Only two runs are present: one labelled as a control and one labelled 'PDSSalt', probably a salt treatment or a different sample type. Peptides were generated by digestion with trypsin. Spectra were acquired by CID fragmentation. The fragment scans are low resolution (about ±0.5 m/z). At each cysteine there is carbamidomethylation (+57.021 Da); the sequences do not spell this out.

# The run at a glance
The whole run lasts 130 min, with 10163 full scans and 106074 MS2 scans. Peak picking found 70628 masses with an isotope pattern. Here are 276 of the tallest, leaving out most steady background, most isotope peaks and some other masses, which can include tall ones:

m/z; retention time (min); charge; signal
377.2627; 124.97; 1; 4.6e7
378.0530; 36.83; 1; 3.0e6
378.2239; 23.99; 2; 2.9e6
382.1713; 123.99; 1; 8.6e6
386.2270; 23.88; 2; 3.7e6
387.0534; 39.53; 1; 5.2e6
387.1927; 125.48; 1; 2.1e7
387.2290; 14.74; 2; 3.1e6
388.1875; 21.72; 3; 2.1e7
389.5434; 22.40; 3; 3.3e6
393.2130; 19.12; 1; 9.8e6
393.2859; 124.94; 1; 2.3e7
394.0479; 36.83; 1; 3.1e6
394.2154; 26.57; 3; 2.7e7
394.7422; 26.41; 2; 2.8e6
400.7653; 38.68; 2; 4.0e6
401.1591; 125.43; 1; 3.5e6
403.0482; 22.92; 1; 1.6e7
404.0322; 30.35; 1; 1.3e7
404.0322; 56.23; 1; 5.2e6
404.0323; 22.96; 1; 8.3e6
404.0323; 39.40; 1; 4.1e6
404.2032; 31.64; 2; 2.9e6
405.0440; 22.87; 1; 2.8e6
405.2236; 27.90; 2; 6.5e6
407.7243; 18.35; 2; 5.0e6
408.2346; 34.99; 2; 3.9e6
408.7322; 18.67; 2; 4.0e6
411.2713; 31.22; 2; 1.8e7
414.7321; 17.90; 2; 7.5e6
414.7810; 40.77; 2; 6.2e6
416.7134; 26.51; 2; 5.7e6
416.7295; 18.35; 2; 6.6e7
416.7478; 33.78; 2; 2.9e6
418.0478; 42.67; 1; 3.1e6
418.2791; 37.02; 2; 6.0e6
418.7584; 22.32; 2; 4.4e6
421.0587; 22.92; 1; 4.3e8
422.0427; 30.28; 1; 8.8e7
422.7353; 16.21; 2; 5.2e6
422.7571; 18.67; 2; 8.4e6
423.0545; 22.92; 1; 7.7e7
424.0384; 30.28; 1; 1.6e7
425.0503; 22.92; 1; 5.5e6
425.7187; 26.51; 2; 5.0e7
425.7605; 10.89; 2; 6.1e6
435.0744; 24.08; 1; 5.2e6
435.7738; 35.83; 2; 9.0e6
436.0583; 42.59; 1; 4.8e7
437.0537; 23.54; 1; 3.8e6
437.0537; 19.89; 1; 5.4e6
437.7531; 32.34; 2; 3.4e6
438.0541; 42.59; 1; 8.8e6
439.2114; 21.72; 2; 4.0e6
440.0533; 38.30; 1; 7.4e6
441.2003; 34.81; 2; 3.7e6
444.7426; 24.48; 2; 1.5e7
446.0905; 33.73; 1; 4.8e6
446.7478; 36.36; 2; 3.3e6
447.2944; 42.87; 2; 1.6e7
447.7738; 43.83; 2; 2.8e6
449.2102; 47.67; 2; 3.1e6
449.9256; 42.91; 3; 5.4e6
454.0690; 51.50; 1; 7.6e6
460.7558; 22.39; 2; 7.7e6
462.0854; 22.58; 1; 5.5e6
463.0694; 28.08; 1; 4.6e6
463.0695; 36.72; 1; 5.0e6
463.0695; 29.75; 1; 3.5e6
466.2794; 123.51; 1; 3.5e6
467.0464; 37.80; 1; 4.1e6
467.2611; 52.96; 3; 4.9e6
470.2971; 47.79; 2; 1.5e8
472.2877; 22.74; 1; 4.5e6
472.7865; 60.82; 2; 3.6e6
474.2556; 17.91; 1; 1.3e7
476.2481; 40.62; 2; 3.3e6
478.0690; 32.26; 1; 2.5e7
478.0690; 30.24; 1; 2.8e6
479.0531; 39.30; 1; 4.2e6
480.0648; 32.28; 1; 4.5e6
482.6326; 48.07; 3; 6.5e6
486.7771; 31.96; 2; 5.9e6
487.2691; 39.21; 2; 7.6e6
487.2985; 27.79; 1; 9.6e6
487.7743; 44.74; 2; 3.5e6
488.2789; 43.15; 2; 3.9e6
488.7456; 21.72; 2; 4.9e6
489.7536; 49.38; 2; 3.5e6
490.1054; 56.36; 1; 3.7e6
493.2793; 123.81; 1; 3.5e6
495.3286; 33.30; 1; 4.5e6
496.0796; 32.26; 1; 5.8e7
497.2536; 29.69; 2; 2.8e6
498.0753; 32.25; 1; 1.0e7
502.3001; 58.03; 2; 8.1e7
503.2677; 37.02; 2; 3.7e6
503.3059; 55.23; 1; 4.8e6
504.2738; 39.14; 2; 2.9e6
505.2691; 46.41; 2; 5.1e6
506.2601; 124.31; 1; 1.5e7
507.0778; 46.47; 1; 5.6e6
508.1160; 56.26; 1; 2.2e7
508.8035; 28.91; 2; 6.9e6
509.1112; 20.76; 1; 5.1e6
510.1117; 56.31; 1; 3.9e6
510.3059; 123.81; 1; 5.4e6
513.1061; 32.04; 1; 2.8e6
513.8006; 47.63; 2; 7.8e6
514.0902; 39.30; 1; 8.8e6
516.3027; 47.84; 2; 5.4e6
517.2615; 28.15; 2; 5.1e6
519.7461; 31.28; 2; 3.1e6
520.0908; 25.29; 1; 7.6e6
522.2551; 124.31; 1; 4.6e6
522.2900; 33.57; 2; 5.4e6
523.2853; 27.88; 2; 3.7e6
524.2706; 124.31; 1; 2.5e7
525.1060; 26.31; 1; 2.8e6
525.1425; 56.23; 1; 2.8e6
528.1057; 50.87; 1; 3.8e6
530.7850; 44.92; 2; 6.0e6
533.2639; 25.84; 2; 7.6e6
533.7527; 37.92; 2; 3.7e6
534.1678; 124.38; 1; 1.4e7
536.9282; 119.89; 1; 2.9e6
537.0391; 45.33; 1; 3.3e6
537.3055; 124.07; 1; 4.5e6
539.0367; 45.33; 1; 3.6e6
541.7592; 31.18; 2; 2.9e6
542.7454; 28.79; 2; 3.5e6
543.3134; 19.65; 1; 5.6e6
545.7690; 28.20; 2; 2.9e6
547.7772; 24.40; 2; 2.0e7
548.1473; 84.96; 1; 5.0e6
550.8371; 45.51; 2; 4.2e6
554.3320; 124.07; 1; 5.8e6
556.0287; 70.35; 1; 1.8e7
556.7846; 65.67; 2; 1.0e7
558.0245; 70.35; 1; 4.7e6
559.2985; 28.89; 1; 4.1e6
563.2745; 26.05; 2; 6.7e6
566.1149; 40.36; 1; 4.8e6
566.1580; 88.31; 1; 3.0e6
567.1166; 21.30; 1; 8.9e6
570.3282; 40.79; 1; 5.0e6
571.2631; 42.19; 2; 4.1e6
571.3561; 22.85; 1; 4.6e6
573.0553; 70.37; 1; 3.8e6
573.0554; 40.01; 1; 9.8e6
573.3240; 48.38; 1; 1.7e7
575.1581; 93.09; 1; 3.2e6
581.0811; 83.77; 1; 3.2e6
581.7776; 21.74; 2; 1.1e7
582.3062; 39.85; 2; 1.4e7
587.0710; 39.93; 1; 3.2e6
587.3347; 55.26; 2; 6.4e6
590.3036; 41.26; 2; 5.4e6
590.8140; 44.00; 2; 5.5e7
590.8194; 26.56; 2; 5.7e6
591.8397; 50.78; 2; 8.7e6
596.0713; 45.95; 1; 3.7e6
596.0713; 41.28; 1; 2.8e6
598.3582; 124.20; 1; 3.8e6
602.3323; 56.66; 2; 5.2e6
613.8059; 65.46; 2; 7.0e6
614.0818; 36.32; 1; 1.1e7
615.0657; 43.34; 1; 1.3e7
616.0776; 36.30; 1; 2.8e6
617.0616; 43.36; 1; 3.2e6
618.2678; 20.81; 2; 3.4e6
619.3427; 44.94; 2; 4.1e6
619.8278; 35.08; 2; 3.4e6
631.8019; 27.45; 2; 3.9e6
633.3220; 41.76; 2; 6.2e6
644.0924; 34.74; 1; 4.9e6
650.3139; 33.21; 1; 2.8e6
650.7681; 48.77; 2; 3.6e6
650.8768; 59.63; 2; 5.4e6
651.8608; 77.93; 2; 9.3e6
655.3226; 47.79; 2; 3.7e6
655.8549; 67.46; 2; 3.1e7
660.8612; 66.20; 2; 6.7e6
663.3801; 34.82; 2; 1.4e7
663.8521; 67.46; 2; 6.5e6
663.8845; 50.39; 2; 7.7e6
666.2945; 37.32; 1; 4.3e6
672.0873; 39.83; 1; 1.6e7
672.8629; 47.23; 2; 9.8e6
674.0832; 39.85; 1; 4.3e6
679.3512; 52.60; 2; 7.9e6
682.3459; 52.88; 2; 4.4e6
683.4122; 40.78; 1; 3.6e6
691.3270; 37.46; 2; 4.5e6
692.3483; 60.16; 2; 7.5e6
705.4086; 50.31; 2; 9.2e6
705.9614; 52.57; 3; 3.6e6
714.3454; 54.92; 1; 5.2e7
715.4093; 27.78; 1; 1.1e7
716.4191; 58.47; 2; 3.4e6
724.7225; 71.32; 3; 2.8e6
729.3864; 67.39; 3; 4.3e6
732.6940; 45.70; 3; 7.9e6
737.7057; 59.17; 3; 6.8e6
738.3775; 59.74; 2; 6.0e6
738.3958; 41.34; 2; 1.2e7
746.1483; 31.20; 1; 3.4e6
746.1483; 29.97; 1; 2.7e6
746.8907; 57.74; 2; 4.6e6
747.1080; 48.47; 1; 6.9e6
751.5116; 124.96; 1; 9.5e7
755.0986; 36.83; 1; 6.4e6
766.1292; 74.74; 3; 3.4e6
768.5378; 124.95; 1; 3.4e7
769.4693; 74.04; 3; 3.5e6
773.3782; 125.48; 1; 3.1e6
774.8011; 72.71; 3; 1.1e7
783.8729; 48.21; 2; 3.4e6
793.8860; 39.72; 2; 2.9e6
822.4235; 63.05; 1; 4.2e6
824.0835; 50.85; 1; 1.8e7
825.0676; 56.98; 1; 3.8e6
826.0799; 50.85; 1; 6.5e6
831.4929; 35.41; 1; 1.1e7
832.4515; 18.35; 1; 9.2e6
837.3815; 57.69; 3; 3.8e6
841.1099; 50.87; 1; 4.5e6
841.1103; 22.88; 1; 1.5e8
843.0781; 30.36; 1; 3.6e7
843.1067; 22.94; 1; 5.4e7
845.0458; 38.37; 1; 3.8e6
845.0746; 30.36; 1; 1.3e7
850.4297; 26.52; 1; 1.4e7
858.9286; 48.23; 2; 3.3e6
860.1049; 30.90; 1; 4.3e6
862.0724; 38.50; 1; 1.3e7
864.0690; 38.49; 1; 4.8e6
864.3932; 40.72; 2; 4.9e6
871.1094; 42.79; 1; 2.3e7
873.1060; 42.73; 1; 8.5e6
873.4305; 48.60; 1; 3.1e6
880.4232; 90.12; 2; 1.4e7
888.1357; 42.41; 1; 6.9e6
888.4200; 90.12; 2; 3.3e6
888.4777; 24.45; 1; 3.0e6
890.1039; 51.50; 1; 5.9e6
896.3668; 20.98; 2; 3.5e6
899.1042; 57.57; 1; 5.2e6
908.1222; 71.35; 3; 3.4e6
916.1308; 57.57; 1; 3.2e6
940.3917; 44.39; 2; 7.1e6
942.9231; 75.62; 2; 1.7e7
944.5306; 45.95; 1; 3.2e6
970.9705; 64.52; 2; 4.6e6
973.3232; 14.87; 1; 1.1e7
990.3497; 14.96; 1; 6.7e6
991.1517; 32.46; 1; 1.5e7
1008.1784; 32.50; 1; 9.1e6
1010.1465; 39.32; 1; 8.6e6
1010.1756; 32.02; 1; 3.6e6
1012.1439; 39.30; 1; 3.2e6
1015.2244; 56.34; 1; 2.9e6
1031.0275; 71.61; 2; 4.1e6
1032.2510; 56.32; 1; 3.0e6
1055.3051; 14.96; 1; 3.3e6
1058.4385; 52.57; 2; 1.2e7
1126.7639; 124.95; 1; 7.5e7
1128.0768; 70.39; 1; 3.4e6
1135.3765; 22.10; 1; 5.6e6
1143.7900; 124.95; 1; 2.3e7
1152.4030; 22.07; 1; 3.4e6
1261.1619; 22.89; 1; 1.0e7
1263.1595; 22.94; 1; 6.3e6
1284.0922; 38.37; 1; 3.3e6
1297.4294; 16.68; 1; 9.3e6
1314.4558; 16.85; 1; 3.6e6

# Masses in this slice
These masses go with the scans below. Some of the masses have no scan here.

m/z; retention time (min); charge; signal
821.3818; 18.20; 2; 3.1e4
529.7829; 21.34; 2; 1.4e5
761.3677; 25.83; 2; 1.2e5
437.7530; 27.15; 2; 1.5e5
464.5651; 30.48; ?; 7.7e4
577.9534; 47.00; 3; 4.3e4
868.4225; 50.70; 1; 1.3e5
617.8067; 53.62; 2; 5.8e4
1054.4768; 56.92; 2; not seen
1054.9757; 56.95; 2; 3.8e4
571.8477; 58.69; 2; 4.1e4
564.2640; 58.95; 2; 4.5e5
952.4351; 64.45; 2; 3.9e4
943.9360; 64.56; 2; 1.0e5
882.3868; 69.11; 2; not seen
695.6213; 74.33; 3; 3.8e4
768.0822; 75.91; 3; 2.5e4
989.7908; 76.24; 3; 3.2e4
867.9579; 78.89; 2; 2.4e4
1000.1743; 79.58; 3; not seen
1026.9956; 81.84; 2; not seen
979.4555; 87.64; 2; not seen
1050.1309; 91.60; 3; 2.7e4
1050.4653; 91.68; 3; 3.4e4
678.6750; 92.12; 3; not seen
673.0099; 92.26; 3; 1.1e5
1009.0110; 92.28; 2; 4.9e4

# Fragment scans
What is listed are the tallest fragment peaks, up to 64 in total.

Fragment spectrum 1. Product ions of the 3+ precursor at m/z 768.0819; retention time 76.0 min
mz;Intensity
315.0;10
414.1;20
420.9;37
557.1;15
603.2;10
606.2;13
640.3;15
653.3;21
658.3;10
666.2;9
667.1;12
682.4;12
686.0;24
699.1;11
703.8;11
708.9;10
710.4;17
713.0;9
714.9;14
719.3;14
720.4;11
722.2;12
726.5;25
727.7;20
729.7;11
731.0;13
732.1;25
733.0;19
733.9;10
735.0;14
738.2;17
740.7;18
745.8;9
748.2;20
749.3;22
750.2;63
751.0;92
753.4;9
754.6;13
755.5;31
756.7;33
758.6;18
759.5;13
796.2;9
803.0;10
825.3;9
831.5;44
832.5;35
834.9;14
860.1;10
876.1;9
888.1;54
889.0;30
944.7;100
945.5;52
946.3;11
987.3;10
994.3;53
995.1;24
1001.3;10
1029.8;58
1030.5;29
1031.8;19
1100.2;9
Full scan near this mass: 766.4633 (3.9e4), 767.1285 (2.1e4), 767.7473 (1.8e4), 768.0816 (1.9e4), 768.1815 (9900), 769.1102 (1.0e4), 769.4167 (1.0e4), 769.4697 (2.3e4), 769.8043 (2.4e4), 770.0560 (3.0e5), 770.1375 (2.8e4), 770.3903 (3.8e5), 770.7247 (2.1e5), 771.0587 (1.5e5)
Peak identities:
y13^2: 726.5
y15^2: 831.5
y16^2: 888.1
y17^2: 944.7
y18^2: 994.3
y19^2: 1029.8
b3: 315.0
b4: 414.1
b6: 640.3
Best match: NEAVLLPIYGSMVPFHVSTVK at M+1, probability 90%

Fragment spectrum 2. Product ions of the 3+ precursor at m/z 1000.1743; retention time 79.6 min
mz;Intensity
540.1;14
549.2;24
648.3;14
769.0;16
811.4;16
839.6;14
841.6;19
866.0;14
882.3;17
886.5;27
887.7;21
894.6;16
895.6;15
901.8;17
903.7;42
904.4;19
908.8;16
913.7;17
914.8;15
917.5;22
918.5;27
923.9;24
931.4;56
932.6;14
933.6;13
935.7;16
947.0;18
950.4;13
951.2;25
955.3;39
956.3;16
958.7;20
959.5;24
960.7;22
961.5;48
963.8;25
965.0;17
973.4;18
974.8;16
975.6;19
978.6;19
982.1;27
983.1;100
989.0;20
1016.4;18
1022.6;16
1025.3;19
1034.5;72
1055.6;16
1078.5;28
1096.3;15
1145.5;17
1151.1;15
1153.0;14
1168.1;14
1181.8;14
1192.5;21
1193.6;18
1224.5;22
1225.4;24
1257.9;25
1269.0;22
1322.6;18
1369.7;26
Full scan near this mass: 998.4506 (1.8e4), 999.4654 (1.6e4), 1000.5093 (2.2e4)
Peak identities:
y5: 549.2
y6: 648.3
y9: 931.4
y10: 1078.5
y11: 1192.5
b9: 975.6
b16^2: 903.7
y9 isotope: 932.6
Best match: ILHASDPLQSMQEINQNFPSVVSSLSR at M+1, probability 80%; alternatively none of these, probability 20%

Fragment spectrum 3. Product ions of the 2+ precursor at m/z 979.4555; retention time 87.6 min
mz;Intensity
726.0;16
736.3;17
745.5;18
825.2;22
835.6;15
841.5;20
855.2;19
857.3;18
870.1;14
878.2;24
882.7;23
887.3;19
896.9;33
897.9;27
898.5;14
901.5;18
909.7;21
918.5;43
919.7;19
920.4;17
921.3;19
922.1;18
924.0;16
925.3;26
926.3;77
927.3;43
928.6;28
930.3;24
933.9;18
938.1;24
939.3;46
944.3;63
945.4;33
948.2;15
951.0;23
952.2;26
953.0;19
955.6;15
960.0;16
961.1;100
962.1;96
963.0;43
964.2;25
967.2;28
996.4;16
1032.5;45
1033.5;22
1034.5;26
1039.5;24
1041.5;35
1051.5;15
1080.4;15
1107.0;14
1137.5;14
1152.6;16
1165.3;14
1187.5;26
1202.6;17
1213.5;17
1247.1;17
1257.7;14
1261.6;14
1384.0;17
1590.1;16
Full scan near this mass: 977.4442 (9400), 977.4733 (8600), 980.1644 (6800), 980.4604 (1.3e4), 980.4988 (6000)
Peak identities:
y8: 855.2
y9: 926.3
y10: 1039.5
y12: 1257.7
b9: 1032.5
b8-H2O: 901.5
y9 isotope: 927.3
b9 isotope: 1033.5
Best match: LTDEEIAFIAESAANYSN, probability 35%; alternatively none of these, probability 65%

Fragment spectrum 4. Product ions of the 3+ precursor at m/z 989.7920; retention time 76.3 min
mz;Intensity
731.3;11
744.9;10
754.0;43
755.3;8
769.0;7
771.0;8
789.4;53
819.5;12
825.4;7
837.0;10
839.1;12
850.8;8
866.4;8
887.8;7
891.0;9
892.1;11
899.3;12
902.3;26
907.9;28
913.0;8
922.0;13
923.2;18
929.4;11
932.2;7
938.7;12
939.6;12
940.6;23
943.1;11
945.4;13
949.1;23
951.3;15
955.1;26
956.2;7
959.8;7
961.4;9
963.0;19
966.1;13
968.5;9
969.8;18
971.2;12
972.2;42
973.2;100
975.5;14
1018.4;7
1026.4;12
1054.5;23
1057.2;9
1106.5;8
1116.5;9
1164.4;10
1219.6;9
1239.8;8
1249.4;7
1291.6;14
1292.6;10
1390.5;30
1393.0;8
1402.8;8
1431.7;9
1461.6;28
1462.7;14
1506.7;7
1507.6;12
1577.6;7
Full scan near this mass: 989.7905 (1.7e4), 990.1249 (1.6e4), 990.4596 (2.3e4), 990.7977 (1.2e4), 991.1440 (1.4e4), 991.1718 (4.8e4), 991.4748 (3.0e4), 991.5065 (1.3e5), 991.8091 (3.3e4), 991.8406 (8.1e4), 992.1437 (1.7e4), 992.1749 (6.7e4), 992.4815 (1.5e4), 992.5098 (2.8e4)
Peak identities:
y8: 951.3
y13: 1506.7
y13^2: 754.0
y14: 1577.6
y14^2: 789.4
y15^2: 839.1
y17^2: 975.5
y18^2: 1057.2
b9: 1018.4
b11: 1291.6
b12: 1390.5
b13: 1461.6
b13^2: 731.3
b16^2: 887.8
b14-H2O^2: 771.0
b11 isotope: 1292.6
b13 isotope: 1462.7
Best match: VIETDPAEYCIVAPDTEIFCDGEPVK, probability 60%; alternatively none of these, probability 40%

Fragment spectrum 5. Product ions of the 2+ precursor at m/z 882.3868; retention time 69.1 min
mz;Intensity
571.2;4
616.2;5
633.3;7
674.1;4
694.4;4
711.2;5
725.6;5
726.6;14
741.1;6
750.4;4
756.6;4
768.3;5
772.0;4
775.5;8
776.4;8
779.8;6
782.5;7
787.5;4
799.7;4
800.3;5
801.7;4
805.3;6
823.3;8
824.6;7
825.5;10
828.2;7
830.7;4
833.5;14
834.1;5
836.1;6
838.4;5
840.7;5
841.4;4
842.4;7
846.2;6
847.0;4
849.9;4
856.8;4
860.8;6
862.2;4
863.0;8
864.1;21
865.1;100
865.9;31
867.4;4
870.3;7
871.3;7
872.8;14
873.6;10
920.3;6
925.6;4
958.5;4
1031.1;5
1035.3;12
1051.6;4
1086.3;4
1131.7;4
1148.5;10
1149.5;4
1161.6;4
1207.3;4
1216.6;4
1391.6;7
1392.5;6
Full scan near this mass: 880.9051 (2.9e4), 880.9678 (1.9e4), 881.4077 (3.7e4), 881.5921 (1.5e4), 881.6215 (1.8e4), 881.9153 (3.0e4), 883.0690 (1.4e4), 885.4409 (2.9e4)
Peak identities:
y5: 633.3
y7: 805.3
y8: 920.3
y9: 1035.3
y10: 1148.5
y12: 1391.6
b5-H2O: 711.2
y10 isotope: 1149.5
y12 isotope: 1392.5
Best match: WWNEIDDDGNSVWK, probability 90%

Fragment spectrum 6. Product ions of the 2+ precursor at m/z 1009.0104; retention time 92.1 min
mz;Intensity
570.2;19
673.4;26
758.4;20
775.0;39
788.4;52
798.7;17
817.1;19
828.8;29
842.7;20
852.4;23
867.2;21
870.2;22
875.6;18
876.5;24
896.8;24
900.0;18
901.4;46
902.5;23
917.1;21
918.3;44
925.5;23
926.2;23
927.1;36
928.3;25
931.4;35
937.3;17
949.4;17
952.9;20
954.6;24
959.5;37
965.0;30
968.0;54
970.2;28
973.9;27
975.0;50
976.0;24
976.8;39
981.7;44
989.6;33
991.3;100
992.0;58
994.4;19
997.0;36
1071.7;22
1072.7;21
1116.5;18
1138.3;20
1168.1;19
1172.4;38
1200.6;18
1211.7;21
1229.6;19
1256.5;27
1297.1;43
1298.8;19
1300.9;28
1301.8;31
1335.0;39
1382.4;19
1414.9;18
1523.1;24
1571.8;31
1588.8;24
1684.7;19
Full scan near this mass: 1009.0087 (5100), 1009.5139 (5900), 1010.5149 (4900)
Peak identities:
y6: 673.4
y7: 788.4
y8: 901.4
y10: 1071.7
y11: 1200.6
y12: 1301.8
y13: 1414.9
b8: 817.1
b11: 1116.5
b12: 1229.6
b15: 1571.8
b16: 1684.7
b12-H2O: 1211.7
y8 isotope: 902.5
Best match: EVAGDMITEAVLDQVLGEK, probability 90%

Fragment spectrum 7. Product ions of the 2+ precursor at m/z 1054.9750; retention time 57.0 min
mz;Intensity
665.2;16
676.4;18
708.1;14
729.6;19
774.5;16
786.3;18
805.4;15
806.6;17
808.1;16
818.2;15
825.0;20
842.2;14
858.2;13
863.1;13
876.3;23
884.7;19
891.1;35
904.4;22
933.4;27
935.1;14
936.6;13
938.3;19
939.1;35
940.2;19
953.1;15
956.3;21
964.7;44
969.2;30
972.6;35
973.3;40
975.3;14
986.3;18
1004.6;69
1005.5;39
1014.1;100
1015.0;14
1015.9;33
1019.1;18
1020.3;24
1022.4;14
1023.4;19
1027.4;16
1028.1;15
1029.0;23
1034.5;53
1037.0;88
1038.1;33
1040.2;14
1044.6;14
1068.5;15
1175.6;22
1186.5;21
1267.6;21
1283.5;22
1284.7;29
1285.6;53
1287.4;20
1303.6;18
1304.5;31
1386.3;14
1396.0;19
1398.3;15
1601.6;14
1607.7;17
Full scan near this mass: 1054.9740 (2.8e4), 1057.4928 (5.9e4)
Peak identities:
y6: 676.4
y8: 933.4
y9: 1004.6
y17^2: 876.3
y18^2: 969.2
b12: 1175.6
b13-H2O: 1285.6
y7 or b8: 805.4
y12 or b13: 1303.6
y9 isotope: 1005.5
Best match: GNWGSSTDEGLAQETDEALK at M+1, probability 70%; alternatively none of these, probability 30%

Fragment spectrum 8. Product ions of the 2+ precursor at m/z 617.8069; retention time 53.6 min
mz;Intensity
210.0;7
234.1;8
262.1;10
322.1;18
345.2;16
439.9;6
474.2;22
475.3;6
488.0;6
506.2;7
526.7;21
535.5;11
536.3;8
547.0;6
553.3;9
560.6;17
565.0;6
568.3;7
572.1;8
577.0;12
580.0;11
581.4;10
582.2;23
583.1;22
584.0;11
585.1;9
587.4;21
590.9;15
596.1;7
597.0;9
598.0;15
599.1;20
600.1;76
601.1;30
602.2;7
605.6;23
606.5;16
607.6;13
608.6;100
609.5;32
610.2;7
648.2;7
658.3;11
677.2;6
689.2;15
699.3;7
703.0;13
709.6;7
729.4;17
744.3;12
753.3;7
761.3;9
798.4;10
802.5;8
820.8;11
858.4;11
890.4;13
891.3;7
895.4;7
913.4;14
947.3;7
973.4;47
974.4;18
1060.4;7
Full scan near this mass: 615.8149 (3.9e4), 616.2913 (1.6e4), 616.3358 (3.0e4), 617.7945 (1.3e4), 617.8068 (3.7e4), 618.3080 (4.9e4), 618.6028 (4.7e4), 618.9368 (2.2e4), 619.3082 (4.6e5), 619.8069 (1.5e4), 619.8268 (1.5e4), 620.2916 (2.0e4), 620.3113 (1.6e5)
Peak identities:
y3: 345.2
y4: 474.2
y5: 587.4
y6: 658.3
y7: 729.4
y8: 858.4
y9: 973.4
b2: 262.1
b4: 506.2
b6: 648.2
b7: 761.3
b8: 890.4
b9: 947.3
b10: 1060.4
b4-H2O: 488.0
b7-NH3: 744.3
a2: 234.1
precursor-H2O^2: 608.6
y4 isotope: 475.3
b8 isotope: 891.3
y9 isotope: 974.4
Best match: NFDEAALEGIR, probability 99%

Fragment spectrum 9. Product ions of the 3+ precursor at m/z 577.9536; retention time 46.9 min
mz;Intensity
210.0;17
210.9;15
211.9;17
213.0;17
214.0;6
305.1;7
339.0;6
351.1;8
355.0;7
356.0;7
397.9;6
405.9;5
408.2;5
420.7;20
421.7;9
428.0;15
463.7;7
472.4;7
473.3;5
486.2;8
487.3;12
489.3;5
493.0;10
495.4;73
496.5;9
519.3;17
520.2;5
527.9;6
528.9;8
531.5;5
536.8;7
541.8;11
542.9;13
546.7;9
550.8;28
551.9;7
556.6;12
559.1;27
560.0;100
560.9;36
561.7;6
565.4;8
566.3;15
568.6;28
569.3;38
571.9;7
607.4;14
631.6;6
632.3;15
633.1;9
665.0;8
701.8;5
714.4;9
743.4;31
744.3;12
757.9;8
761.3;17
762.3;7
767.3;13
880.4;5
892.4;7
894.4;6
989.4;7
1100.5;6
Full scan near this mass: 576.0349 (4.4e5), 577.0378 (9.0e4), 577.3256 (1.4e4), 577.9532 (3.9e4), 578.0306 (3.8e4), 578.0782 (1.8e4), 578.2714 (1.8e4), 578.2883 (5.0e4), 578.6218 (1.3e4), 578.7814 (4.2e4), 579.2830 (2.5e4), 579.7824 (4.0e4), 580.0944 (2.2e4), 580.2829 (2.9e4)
Peak identities:
y3: 305.1
y5: 519.3
y6: 632.3
y7: 761.3
y8: 892.4
y9: 989.4
y9^2: 495.4
b7: 743.4
b8^2: 420.7
b10: 1100.5
b10^2: 550.8
b11^2: 607.4
b12^2: 665.0
b13^2: 714.4
b14^2: 757.9
b10-H2O^2: 541.8
b9^2 or y9-H2O^2: 486.2
y5 isotope: 520.2
b7 isotope: 744.3
y7 isotope: 762.3
Best match: KLDAEDAPMEIDVSAK, probability 99%

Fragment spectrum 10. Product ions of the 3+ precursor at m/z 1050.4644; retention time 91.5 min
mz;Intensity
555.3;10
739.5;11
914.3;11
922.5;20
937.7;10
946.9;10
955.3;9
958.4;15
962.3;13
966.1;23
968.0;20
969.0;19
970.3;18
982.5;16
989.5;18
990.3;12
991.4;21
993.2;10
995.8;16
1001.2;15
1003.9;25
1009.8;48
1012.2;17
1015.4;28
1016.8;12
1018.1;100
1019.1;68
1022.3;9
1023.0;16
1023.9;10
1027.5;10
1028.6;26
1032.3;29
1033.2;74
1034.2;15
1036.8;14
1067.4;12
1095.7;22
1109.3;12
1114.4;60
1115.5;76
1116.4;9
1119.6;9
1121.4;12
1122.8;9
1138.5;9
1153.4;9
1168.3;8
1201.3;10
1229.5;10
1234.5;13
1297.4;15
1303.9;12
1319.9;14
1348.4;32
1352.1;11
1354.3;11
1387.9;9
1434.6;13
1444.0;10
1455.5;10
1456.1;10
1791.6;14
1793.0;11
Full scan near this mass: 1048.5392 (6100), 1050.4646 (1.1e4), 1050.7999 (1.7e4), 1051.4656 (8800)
Peak identities:
y5: 555.3
y8: 914.3
y9: 1027.5
y17^2: 1018.1
y18^2: 1067.4
b7: 958.4
b8: 1015.4
b9: 1114.4
b16^2: 1012.2
b21^2: 1297.4
b22^2: 1348.4
Best match: MIEWDPWGVPDDYECEVIEDDTPIPK at M+1, probability 90%

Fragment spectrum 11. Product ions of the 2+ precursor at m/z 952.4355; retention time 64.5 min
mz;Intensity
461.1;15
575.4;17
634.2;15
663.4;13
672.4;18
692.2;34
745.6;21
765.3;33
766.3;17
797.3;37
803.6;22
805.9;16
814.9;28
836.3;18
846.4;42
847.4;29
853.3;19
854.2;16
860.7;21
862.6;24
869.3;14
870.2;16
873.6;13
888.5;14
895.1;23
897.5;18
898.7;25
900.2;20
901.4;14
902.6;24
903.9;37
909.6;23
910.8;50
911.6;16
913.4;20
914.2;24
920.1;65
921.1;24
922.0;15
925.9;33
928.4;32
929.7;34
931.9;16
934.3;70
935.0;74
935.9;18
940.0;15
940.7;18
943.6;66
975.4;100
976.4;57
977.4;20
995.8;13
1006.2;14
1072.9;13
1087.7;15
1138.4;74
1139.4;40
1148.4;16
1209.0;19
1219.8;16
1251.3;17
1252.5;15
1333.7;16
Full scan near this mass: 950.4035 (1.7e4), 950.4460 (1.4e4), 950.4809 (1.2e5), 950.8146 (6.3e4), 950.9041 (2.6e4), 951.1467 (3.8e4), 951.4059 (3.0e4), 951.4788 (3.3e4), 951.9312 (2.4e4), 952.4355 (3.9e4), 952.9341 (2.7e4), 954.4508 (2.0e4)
Peak identities:
y5: 461.1
y10: 975.4
y11: 1138.4
b6: 765.3
b7: 928.4
b5-H2O: 634.2
b6 isotope: 766.3
y10 isotope: 976.4
Best match: M[Oxidation]PYMLLYPNTSDAGGEK at M+1, probability 50%; alternatively MPYM[Oxidation]LLYPNTSDAGGEK at M+1, probability 30%; alternatively none of these, probability 20%
Too few site-determining ions to place the modification firmly.

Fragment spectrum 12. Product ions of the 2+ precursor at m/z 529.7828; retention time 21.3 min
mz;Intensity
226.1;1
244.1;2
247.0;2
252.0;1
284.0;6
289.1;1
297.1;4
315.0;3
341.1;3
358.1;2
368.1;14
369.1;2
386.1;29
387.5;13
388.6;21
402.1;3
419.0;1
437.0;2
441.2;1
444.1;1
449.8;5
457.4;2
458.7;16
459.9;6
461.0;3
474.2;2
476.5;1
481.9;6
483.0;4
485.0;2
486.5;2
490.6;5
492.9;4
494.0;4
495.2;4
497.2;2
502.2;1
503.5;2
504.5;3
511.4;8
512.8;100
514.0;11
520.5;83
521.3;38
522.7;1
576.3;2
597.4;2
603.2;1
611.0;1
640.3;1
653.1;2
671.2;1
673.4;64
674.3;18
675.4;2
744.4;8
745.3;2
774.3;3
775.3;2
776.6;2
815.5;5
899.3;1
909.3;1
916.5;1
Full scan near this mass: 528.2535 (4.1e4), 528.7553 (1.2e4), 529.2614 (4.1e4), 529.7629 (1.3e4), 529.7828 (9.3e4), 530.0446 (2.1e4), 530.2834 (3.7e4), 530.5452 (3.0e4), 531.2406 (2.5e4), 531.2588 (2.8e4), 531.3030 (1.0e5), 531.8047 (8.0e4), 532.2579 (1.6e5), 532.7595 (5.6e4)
Peak identities:
y3: 402.1
y6: 673.4
y7: 744.4
y8: 815.5
y9^2: 458.7
b4: 315.0
b5: 386.1
b4-H2O: 297.1
b5-H2O: 368.1
precursor-H2O^2: 520.5
b5-H2O isotope: 369.1
y6 isotope: 674.3
y7 isotope: 745.3
Best match: AATAAPSSLNR, probability 99%

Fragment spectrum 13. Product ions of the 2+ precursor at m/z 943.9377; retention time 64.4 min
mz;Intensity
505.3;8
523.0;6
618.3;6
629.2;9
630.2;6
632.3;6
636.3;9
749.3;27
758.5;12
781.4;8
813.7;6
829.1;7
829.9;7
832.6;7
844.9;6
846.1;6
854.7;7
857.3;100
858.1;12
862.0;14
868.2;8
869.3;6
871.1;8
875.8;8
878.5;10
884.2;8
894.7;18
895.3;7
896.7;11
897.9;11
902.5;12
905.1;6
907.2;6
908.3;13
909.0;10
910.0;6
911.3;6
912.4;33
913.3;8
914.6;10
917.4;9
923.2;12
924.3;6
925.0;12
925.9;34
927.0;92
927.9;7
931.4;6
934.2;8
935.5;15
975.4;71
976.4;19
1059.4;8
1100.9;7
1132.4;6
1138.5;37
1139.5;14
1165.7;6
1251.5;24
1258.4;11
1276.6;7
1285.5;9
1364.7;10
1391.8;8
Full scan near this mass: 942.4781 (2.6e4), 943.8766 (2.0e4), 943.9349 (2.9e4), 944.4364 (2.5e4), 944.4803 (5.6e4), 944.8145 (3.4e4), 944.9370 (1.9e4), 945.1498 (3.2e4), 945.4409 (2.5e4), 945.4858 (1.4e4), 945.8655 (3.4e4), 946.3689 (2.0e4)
Peak identities:
y10: 975.4
y11: 1138.5
y12: 1251.5
y13: 1364.7
y16^2: 878.5
b4: 523.0
b5: 636.3
b6: 749.3
b7: 912.4
b4-H2O: 505.3
b5-H2O: 618.3
b7 isotope: 913.3
y10 isotope: 976.4
y11 isotope: 1139.5
Best match: MPYMLLYPNTSDAGGEK, probability 90%

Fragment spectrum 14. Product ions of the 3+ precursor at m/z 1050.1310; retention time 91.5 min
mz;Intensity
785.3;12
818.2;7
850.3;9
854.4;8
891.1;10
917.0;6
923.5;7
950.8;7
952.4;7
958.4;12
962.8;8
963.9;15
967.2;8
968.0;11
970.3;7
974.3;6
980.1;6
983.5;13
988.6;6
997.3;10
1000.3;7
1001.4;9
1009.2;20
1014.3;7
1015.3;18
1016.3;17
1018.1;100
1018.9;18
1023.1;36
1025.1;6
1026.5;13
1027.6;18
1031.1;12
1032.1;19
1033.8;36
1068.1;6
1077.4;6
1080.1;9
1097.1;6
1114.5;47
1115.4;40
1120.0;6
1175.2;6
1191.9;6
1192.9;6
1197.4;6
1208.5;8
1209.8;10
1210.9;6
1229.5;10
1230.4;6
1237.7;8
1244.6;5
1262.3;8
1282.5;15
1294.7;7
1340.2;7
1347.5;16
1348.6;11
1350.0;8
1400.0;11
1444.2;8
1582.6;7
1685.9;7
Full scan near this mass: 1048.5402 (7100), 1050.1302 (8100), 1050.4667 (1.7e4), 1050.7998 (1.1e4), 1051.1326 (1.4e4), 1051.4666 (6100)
Peak identities:
y7: 785.3
y9: 1027.6
y14^2: 854.4
y17^2: 1018.1
b7: 958.4
b8: 1015.3
b9: 1114.5
y17-H2O^2: 1009.2
b8-H2O: 997.3
b9 isotope: 1115.4
Best match: MIEWDPWGVPDDYECEVIEDDTPIPK, probability 90%

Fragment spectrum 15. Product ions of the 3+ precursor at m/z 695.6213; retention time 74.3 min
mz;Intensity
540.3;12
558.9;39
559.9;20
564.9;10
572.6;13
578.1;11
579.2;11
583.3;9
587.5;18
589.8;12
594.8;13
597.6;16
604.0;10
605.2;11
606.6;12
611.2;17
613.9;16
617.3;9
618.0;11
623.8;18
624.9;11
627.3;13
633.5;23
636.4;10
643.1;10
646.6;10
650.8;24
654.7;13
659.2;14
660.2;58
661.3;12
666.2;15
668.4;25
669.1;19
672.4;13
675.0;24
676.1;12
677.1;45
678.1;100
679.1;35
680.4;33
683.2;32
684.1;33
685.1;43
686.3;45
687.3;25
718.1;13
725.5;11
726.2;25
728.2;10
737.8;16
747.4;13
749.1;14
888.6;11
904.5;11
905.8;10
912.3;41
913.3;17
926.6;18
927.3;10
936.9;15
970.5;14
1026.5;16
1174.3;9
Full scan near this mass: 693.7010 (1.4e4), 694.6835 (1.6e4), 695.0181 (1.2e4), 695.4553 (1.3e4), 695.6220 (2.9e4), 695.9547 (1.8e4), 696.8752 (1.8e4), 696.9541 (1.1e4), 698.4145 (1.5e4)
Peak identities:
y5: 611.2
y6: 726.2
y7: 912.3
y9^2: 594.8
b10^2: 587.5
b11^2: 680.4
b12^2: 737.8
b15^2: 926.6
y7 isotope: 913.3
Best match: FDLHGPDDEFWDDFDSK, probability 90%

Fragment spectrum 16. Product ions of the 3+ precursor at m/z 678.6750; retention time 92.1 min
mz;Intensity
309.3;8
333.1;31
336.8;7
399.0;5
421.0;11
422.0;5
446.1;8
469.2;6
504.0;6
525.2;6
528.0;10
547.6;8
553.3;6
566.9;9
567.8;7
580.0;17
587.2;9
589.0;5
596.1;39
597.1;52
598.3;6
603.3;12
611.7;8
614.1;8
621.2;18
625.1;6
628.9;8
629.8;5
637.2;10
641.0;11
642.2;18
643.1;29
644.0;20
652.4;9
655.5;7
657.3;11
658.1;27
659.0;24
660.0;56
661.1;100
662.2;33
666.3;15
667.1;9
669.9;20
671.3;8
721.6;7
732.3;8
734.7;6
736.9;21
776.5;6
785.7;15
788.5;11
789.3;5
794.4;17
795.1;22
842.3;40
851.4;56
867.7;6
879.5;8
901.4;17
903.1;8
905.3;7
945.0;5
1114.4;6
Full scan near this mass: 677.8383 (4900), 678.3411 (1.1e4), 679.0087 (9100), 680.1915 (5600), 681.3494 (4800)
Peak identities:
y3: 333.1
y4: 446.1
y7: 788.5
y8: 901.4
y17^2: 903.1
b7: 732.3
b11^2: 566.9
b15^2: 794.4
b16^2: 851.4
b17^2: 879.5
b11-H2O: 1114.4
y7 isotope: 789.3
Best match: EVAGDM[Oxidation]ITEAVLDQVLGEK at M+1, probability 85%; alternatively none of these, probability 15%

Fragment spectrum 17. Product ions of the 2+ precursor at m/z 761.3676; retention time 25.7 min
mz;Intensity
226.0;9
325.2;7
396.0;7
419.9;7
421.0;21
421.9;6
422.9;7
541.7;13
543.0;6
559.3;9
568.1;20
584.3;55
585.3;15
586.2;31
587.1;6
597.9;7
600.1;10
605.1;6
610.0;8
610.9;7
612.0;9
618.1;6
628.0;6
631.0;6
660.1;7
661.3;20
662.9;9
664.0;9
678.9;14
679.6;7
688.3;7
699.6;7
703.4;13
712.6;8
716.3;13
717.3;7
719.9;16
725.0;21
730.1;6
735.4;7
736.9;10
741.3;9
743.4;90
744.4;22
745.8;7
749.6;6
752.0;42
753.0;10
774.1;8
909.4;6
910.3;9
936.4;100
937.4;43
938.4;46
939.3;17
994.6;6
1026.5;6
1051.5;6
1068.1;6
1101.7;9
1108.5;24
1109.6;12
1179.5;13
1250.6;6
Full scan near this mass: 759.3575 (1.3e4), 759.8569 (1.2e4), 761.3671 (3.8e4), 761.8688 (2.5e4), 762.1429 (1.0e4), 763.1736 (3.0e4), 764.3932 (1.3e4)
Peak identities:
y6: 584.3
y10: 936.4
y11: 1051.5
y12: 1108.5
y13: 1179.5
y14: 1250.6
y15^2: 661.3
b7: 586.2
b11: 938.4
y8-NH3: 735.4
b4-H2O: 325.2
b5-H2O: 396.0
b7-H2O: 568.1
precursor-H2O^2: 752.0
y6 isotope: 585.3
b7 isotope: 587.1
y10 isotope: 937.4
b11 isotope: 939.3
y12 isotope: 1109.6
Best match: EAAAAGDPSPAPPSGAR, probability 99%

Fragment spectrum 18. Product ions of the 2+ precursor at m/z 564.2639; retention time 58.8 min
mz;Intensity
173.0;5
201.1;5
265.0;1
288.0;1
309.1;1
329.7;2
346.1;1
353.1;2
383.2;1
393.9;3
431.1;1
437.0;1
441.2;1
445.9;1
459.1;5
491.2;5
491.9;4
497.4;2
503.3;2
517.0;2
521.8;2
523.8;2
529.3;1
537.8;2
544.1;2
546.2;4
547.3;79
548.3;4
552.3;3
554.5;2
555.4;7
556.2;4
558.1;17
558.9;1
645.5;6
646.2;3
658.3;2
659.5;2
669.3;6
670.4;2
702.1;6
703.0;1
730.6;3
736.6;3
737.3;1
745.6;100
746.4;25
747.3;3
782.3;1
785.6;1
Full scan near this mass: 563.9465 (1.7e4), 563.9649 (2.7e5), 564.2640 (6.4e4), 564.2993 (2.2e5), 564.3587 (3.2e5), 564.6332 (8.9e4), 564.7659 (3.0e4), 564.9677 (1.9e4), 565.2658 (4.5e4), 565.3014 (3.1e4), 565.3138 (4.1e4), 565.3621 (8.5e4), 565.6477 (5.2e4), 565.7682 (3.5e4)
Peak identities:
y6: 669.3
b4: 459.1
y6 isotope: 670.4
Best match: DDDILGTLHE, probability 90%

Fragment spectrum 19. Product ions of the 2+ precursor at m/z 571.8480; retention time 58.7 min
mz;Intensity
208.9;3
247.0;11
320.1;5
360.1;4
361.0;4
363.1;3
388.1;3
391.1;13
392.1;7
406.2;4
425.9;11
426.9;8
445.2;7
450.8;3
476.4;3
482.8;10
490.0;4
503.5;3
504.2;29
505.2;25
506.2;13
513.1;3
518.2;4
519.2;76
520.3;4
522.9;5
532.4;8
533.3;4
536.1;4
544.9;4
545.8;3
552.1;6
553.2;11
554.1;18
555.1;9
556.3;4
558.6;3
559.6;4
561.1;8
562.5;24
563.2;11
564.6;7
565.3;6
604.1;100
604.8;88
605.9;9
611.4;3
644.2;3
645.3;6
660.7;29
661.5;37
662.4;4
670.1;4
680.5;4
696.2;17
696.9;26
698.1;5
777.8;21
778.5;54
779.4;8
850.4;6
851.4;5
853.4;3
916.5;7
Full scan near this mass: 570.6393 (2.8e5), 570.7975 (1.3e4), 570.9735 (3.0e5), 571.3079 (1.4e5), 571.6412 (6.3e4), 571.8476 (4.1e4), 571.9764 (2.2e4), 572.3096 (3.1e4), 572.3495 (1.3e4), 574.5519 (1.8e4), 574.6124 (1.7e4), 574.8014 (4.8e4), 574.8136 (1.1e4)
Peak identities:
y3: 388.1
y4: 445.2
y5: 532.4
y6: 645.3
y9: 916.5
b6: 611.4
b7-H2O: 680.5
Best match: LLSALLSGVNR, probability 90%

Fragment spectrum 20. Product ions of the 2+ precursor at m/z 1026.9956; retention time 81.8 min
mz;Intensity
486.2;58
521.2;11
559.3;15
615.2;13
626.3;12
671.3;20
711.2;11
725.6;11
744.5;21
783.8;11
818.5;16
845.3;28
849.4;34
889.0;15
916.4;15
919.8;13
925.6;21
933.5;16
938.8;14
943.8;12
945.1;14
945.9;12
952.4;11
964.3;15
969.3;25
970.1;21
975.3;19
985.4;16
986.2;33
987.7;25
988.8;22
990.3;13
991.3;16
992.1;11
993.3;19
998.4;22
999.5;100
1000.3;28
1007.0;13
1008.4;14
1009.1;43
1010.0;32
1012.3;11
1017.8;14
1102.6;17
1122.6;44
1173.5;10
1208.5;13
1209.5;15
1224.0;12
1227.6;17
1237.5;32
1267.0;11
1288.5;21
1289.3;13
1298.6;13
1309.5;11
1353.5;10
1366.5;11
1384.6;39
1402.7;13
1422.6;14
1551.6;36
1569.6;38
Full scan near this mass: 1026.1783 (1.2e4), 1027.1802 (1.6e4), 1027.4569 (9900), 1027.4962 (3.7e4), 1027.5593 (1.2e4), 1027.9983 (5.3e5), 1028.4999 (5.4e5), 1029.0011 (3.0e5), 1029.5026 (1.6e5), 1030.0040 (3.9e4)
Peak identities:
y5: 559.3
y7: 744.5
y8: 845.3
y9: 916.4
y11: 1102.6
y12: 1173.5
y13: 1288.5
y17^2: 889.0
b11: 1208.5
b12: 1309.5
b13: 1366.5
b4-H2O: 521.2
b8-H2O: 933.5
Best match: EFFDLIDAADATGQAEIAR, probability 90%

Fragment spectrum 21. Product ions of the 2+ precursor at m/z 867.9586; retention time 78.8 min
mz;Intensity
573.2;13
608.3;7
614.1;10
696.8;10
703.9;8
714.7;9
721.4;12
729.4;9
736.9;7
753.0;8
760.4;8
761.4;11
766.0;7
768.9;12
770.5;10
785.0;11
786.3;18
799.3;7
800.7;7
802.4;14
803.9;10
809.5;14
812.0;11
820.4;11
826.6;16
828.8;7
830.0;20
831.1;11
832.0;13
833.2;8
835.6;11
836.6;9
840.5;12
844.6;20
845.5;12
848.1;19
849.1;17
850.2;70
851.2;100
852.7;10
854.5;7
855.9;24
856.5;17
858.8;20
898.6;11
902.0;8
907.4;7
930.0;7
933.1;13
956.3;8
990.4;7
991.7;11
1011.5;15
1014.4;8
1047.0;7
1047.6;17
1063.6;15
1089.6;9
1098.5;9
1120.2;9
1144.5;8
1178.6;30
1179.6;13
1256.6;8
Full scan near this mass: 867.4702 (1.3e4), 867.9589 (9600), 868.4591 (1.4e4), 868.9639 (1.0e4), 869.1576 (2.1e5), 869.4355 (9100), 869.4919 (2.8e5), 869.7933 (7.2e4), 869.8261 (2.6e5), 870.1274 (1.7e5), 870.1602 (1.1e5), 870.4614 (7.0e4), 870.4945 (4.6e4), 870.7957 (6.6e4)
Peak identities:
y5: 608.3
y6: 721.4
y7: 820.4
y10: 1047.6
y11: 1178.6
b8: 802.4
b12: 1256.6
y11 isotope: 1179.6
Best match: IDQSIMGGLVIEFGQK, probability 99%

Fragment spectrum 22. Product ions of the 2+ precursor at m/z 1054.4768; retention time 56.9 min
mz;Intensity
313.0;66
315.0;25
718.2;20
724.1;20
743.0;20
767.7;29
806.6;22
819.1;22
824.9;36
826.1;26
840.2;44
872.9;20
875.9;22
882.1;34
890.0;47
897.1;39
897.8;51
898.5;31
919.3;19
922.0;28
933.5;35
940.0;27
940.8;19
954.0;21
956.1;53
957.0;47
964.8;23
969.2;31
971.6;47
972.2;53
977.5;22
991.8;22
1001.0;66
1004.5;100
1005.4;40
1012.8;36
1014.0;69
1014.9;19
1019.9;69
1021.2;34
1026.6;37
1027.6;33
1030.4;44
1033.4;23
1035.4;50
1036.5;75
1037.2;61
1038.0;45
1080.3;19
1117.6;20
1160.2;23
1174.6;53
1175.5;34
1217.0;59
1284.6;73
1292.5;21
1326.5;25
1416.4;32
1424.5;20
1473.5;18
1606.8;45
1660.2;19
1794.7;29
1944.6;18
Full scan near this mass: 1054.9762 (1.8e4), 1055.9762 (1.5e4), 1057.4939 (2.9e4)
Peak identities:
y8: 933.5
y9: 1004.5
y10: 1117.6
y11: 1174.6
y15: 1606.8
y17^2: 875.9
y18^2: 969.2
y9 isotope: 1005.4
Best match: GNWGSSTDEGLAQETDEALK, probability 90%

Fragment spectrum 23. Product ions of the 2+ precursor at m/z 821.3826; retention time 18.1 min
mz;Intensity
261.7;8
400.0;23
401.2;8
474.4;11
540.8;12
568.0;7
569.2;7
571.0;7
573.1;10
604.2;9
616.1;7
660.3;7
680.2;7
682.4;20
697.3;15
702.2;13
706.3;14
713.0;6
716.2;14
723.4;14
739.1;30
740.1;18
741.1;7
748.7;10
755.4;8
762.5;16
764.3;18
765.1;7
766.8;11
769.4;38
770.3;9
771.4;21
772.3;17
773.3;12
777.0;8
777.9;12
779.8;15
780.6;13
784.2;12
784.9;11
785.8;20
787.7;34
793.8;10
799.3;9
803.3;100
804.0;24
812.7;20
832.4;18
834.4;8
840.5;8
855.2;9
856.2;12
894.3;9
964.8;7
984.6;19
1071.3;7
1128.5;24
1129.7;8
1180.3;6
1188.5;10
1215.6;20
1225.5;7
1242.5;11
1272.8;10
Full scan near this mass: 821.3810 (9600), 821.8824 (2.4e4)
Peak identities:
y4: 400.0
y8: 682.4
y9: 769.4
y10: 840.5
y12: 984.6
y13: 1071.3
y14: 1128.5
y15: 1215.6
y16: 1272.8
y17^2: 680.2
y19^2: 764.3
b7: 571.0
b16: 1242.5
b9-H2O: 697.3
b10-H2O: 784.2
b11-H2O: 855.2
b11-NH3: 856.2
b16-NH3: 1225.5
precursor-H2O^2: 812.7
y4 isotope: 401.2
y9 isotope: 770.3
Best match: NPASGSGSGSASGGPAPAGR, probability 99%

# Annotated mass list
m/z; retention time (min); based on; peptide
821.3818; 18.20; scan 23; NPASGSGSGSASGGPAPAGR
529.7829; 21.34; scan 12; AATAAPSSLNR
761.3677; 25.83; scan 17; EAAAAGDPSPAPPSGAR
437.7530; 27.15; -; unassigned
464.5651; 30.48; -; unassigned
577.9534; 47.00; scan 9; KLDAEDAPMEIDVSAK
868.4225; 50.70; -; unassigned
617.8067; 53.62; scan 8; NFDEAALEGIR
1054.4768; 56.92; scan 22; GNWGSSTDEGLAQETDEALK
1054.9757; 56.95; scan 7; GNWGSSTDEGLAQETDEALK at M+1 (uncertain)
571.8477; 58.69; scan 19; LLSALLSGVNR
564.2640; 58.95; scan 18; DDDILGTLHE
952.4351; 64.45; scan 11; M[Oxidation]PYMLLYPNTSDAGGEK at M+1 (only a guess)
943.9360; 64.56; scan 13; MPYMLLYPNTSDAGGEK
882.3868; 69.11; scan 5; WWNEIDDDGNSVWK
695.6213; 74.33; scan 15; FDLHGPDDEFWDDFDSK
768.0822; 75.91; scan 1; NEAVLLPIYGSMVPFHVSTVK at M+1
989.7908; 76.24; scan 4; VIETDPAEYCIVAPDTEIFCDGEPVK (uncertain)
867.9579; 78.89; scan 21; IDQSIMGGLVIEFGQK
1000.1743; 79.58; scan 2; ILHASDPLQSMQEINQNFPSVVSSLSR at M+1 (uncertain)
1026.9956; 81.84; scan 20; EFFDLIDAADATGQAEIAR
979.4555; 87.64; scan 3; LTDEEIAFIAESAANYSN (only a guess)
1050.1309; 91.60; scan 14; MIEWDPWGVPDDYECEVIEDDTPIPK
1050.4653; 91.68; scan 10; MIEWDPWGVPDDYECEVIEDDTPIPK at M+1
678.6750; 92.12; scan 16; EVAGDM[Oxidation]ITEAVLDQVLGEK at M+1
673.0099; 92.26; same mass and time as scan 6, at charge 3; EVAGDMITEAVLDQVLGEK
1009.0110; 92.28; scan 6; EVAGDMITEAVLDQVLGEK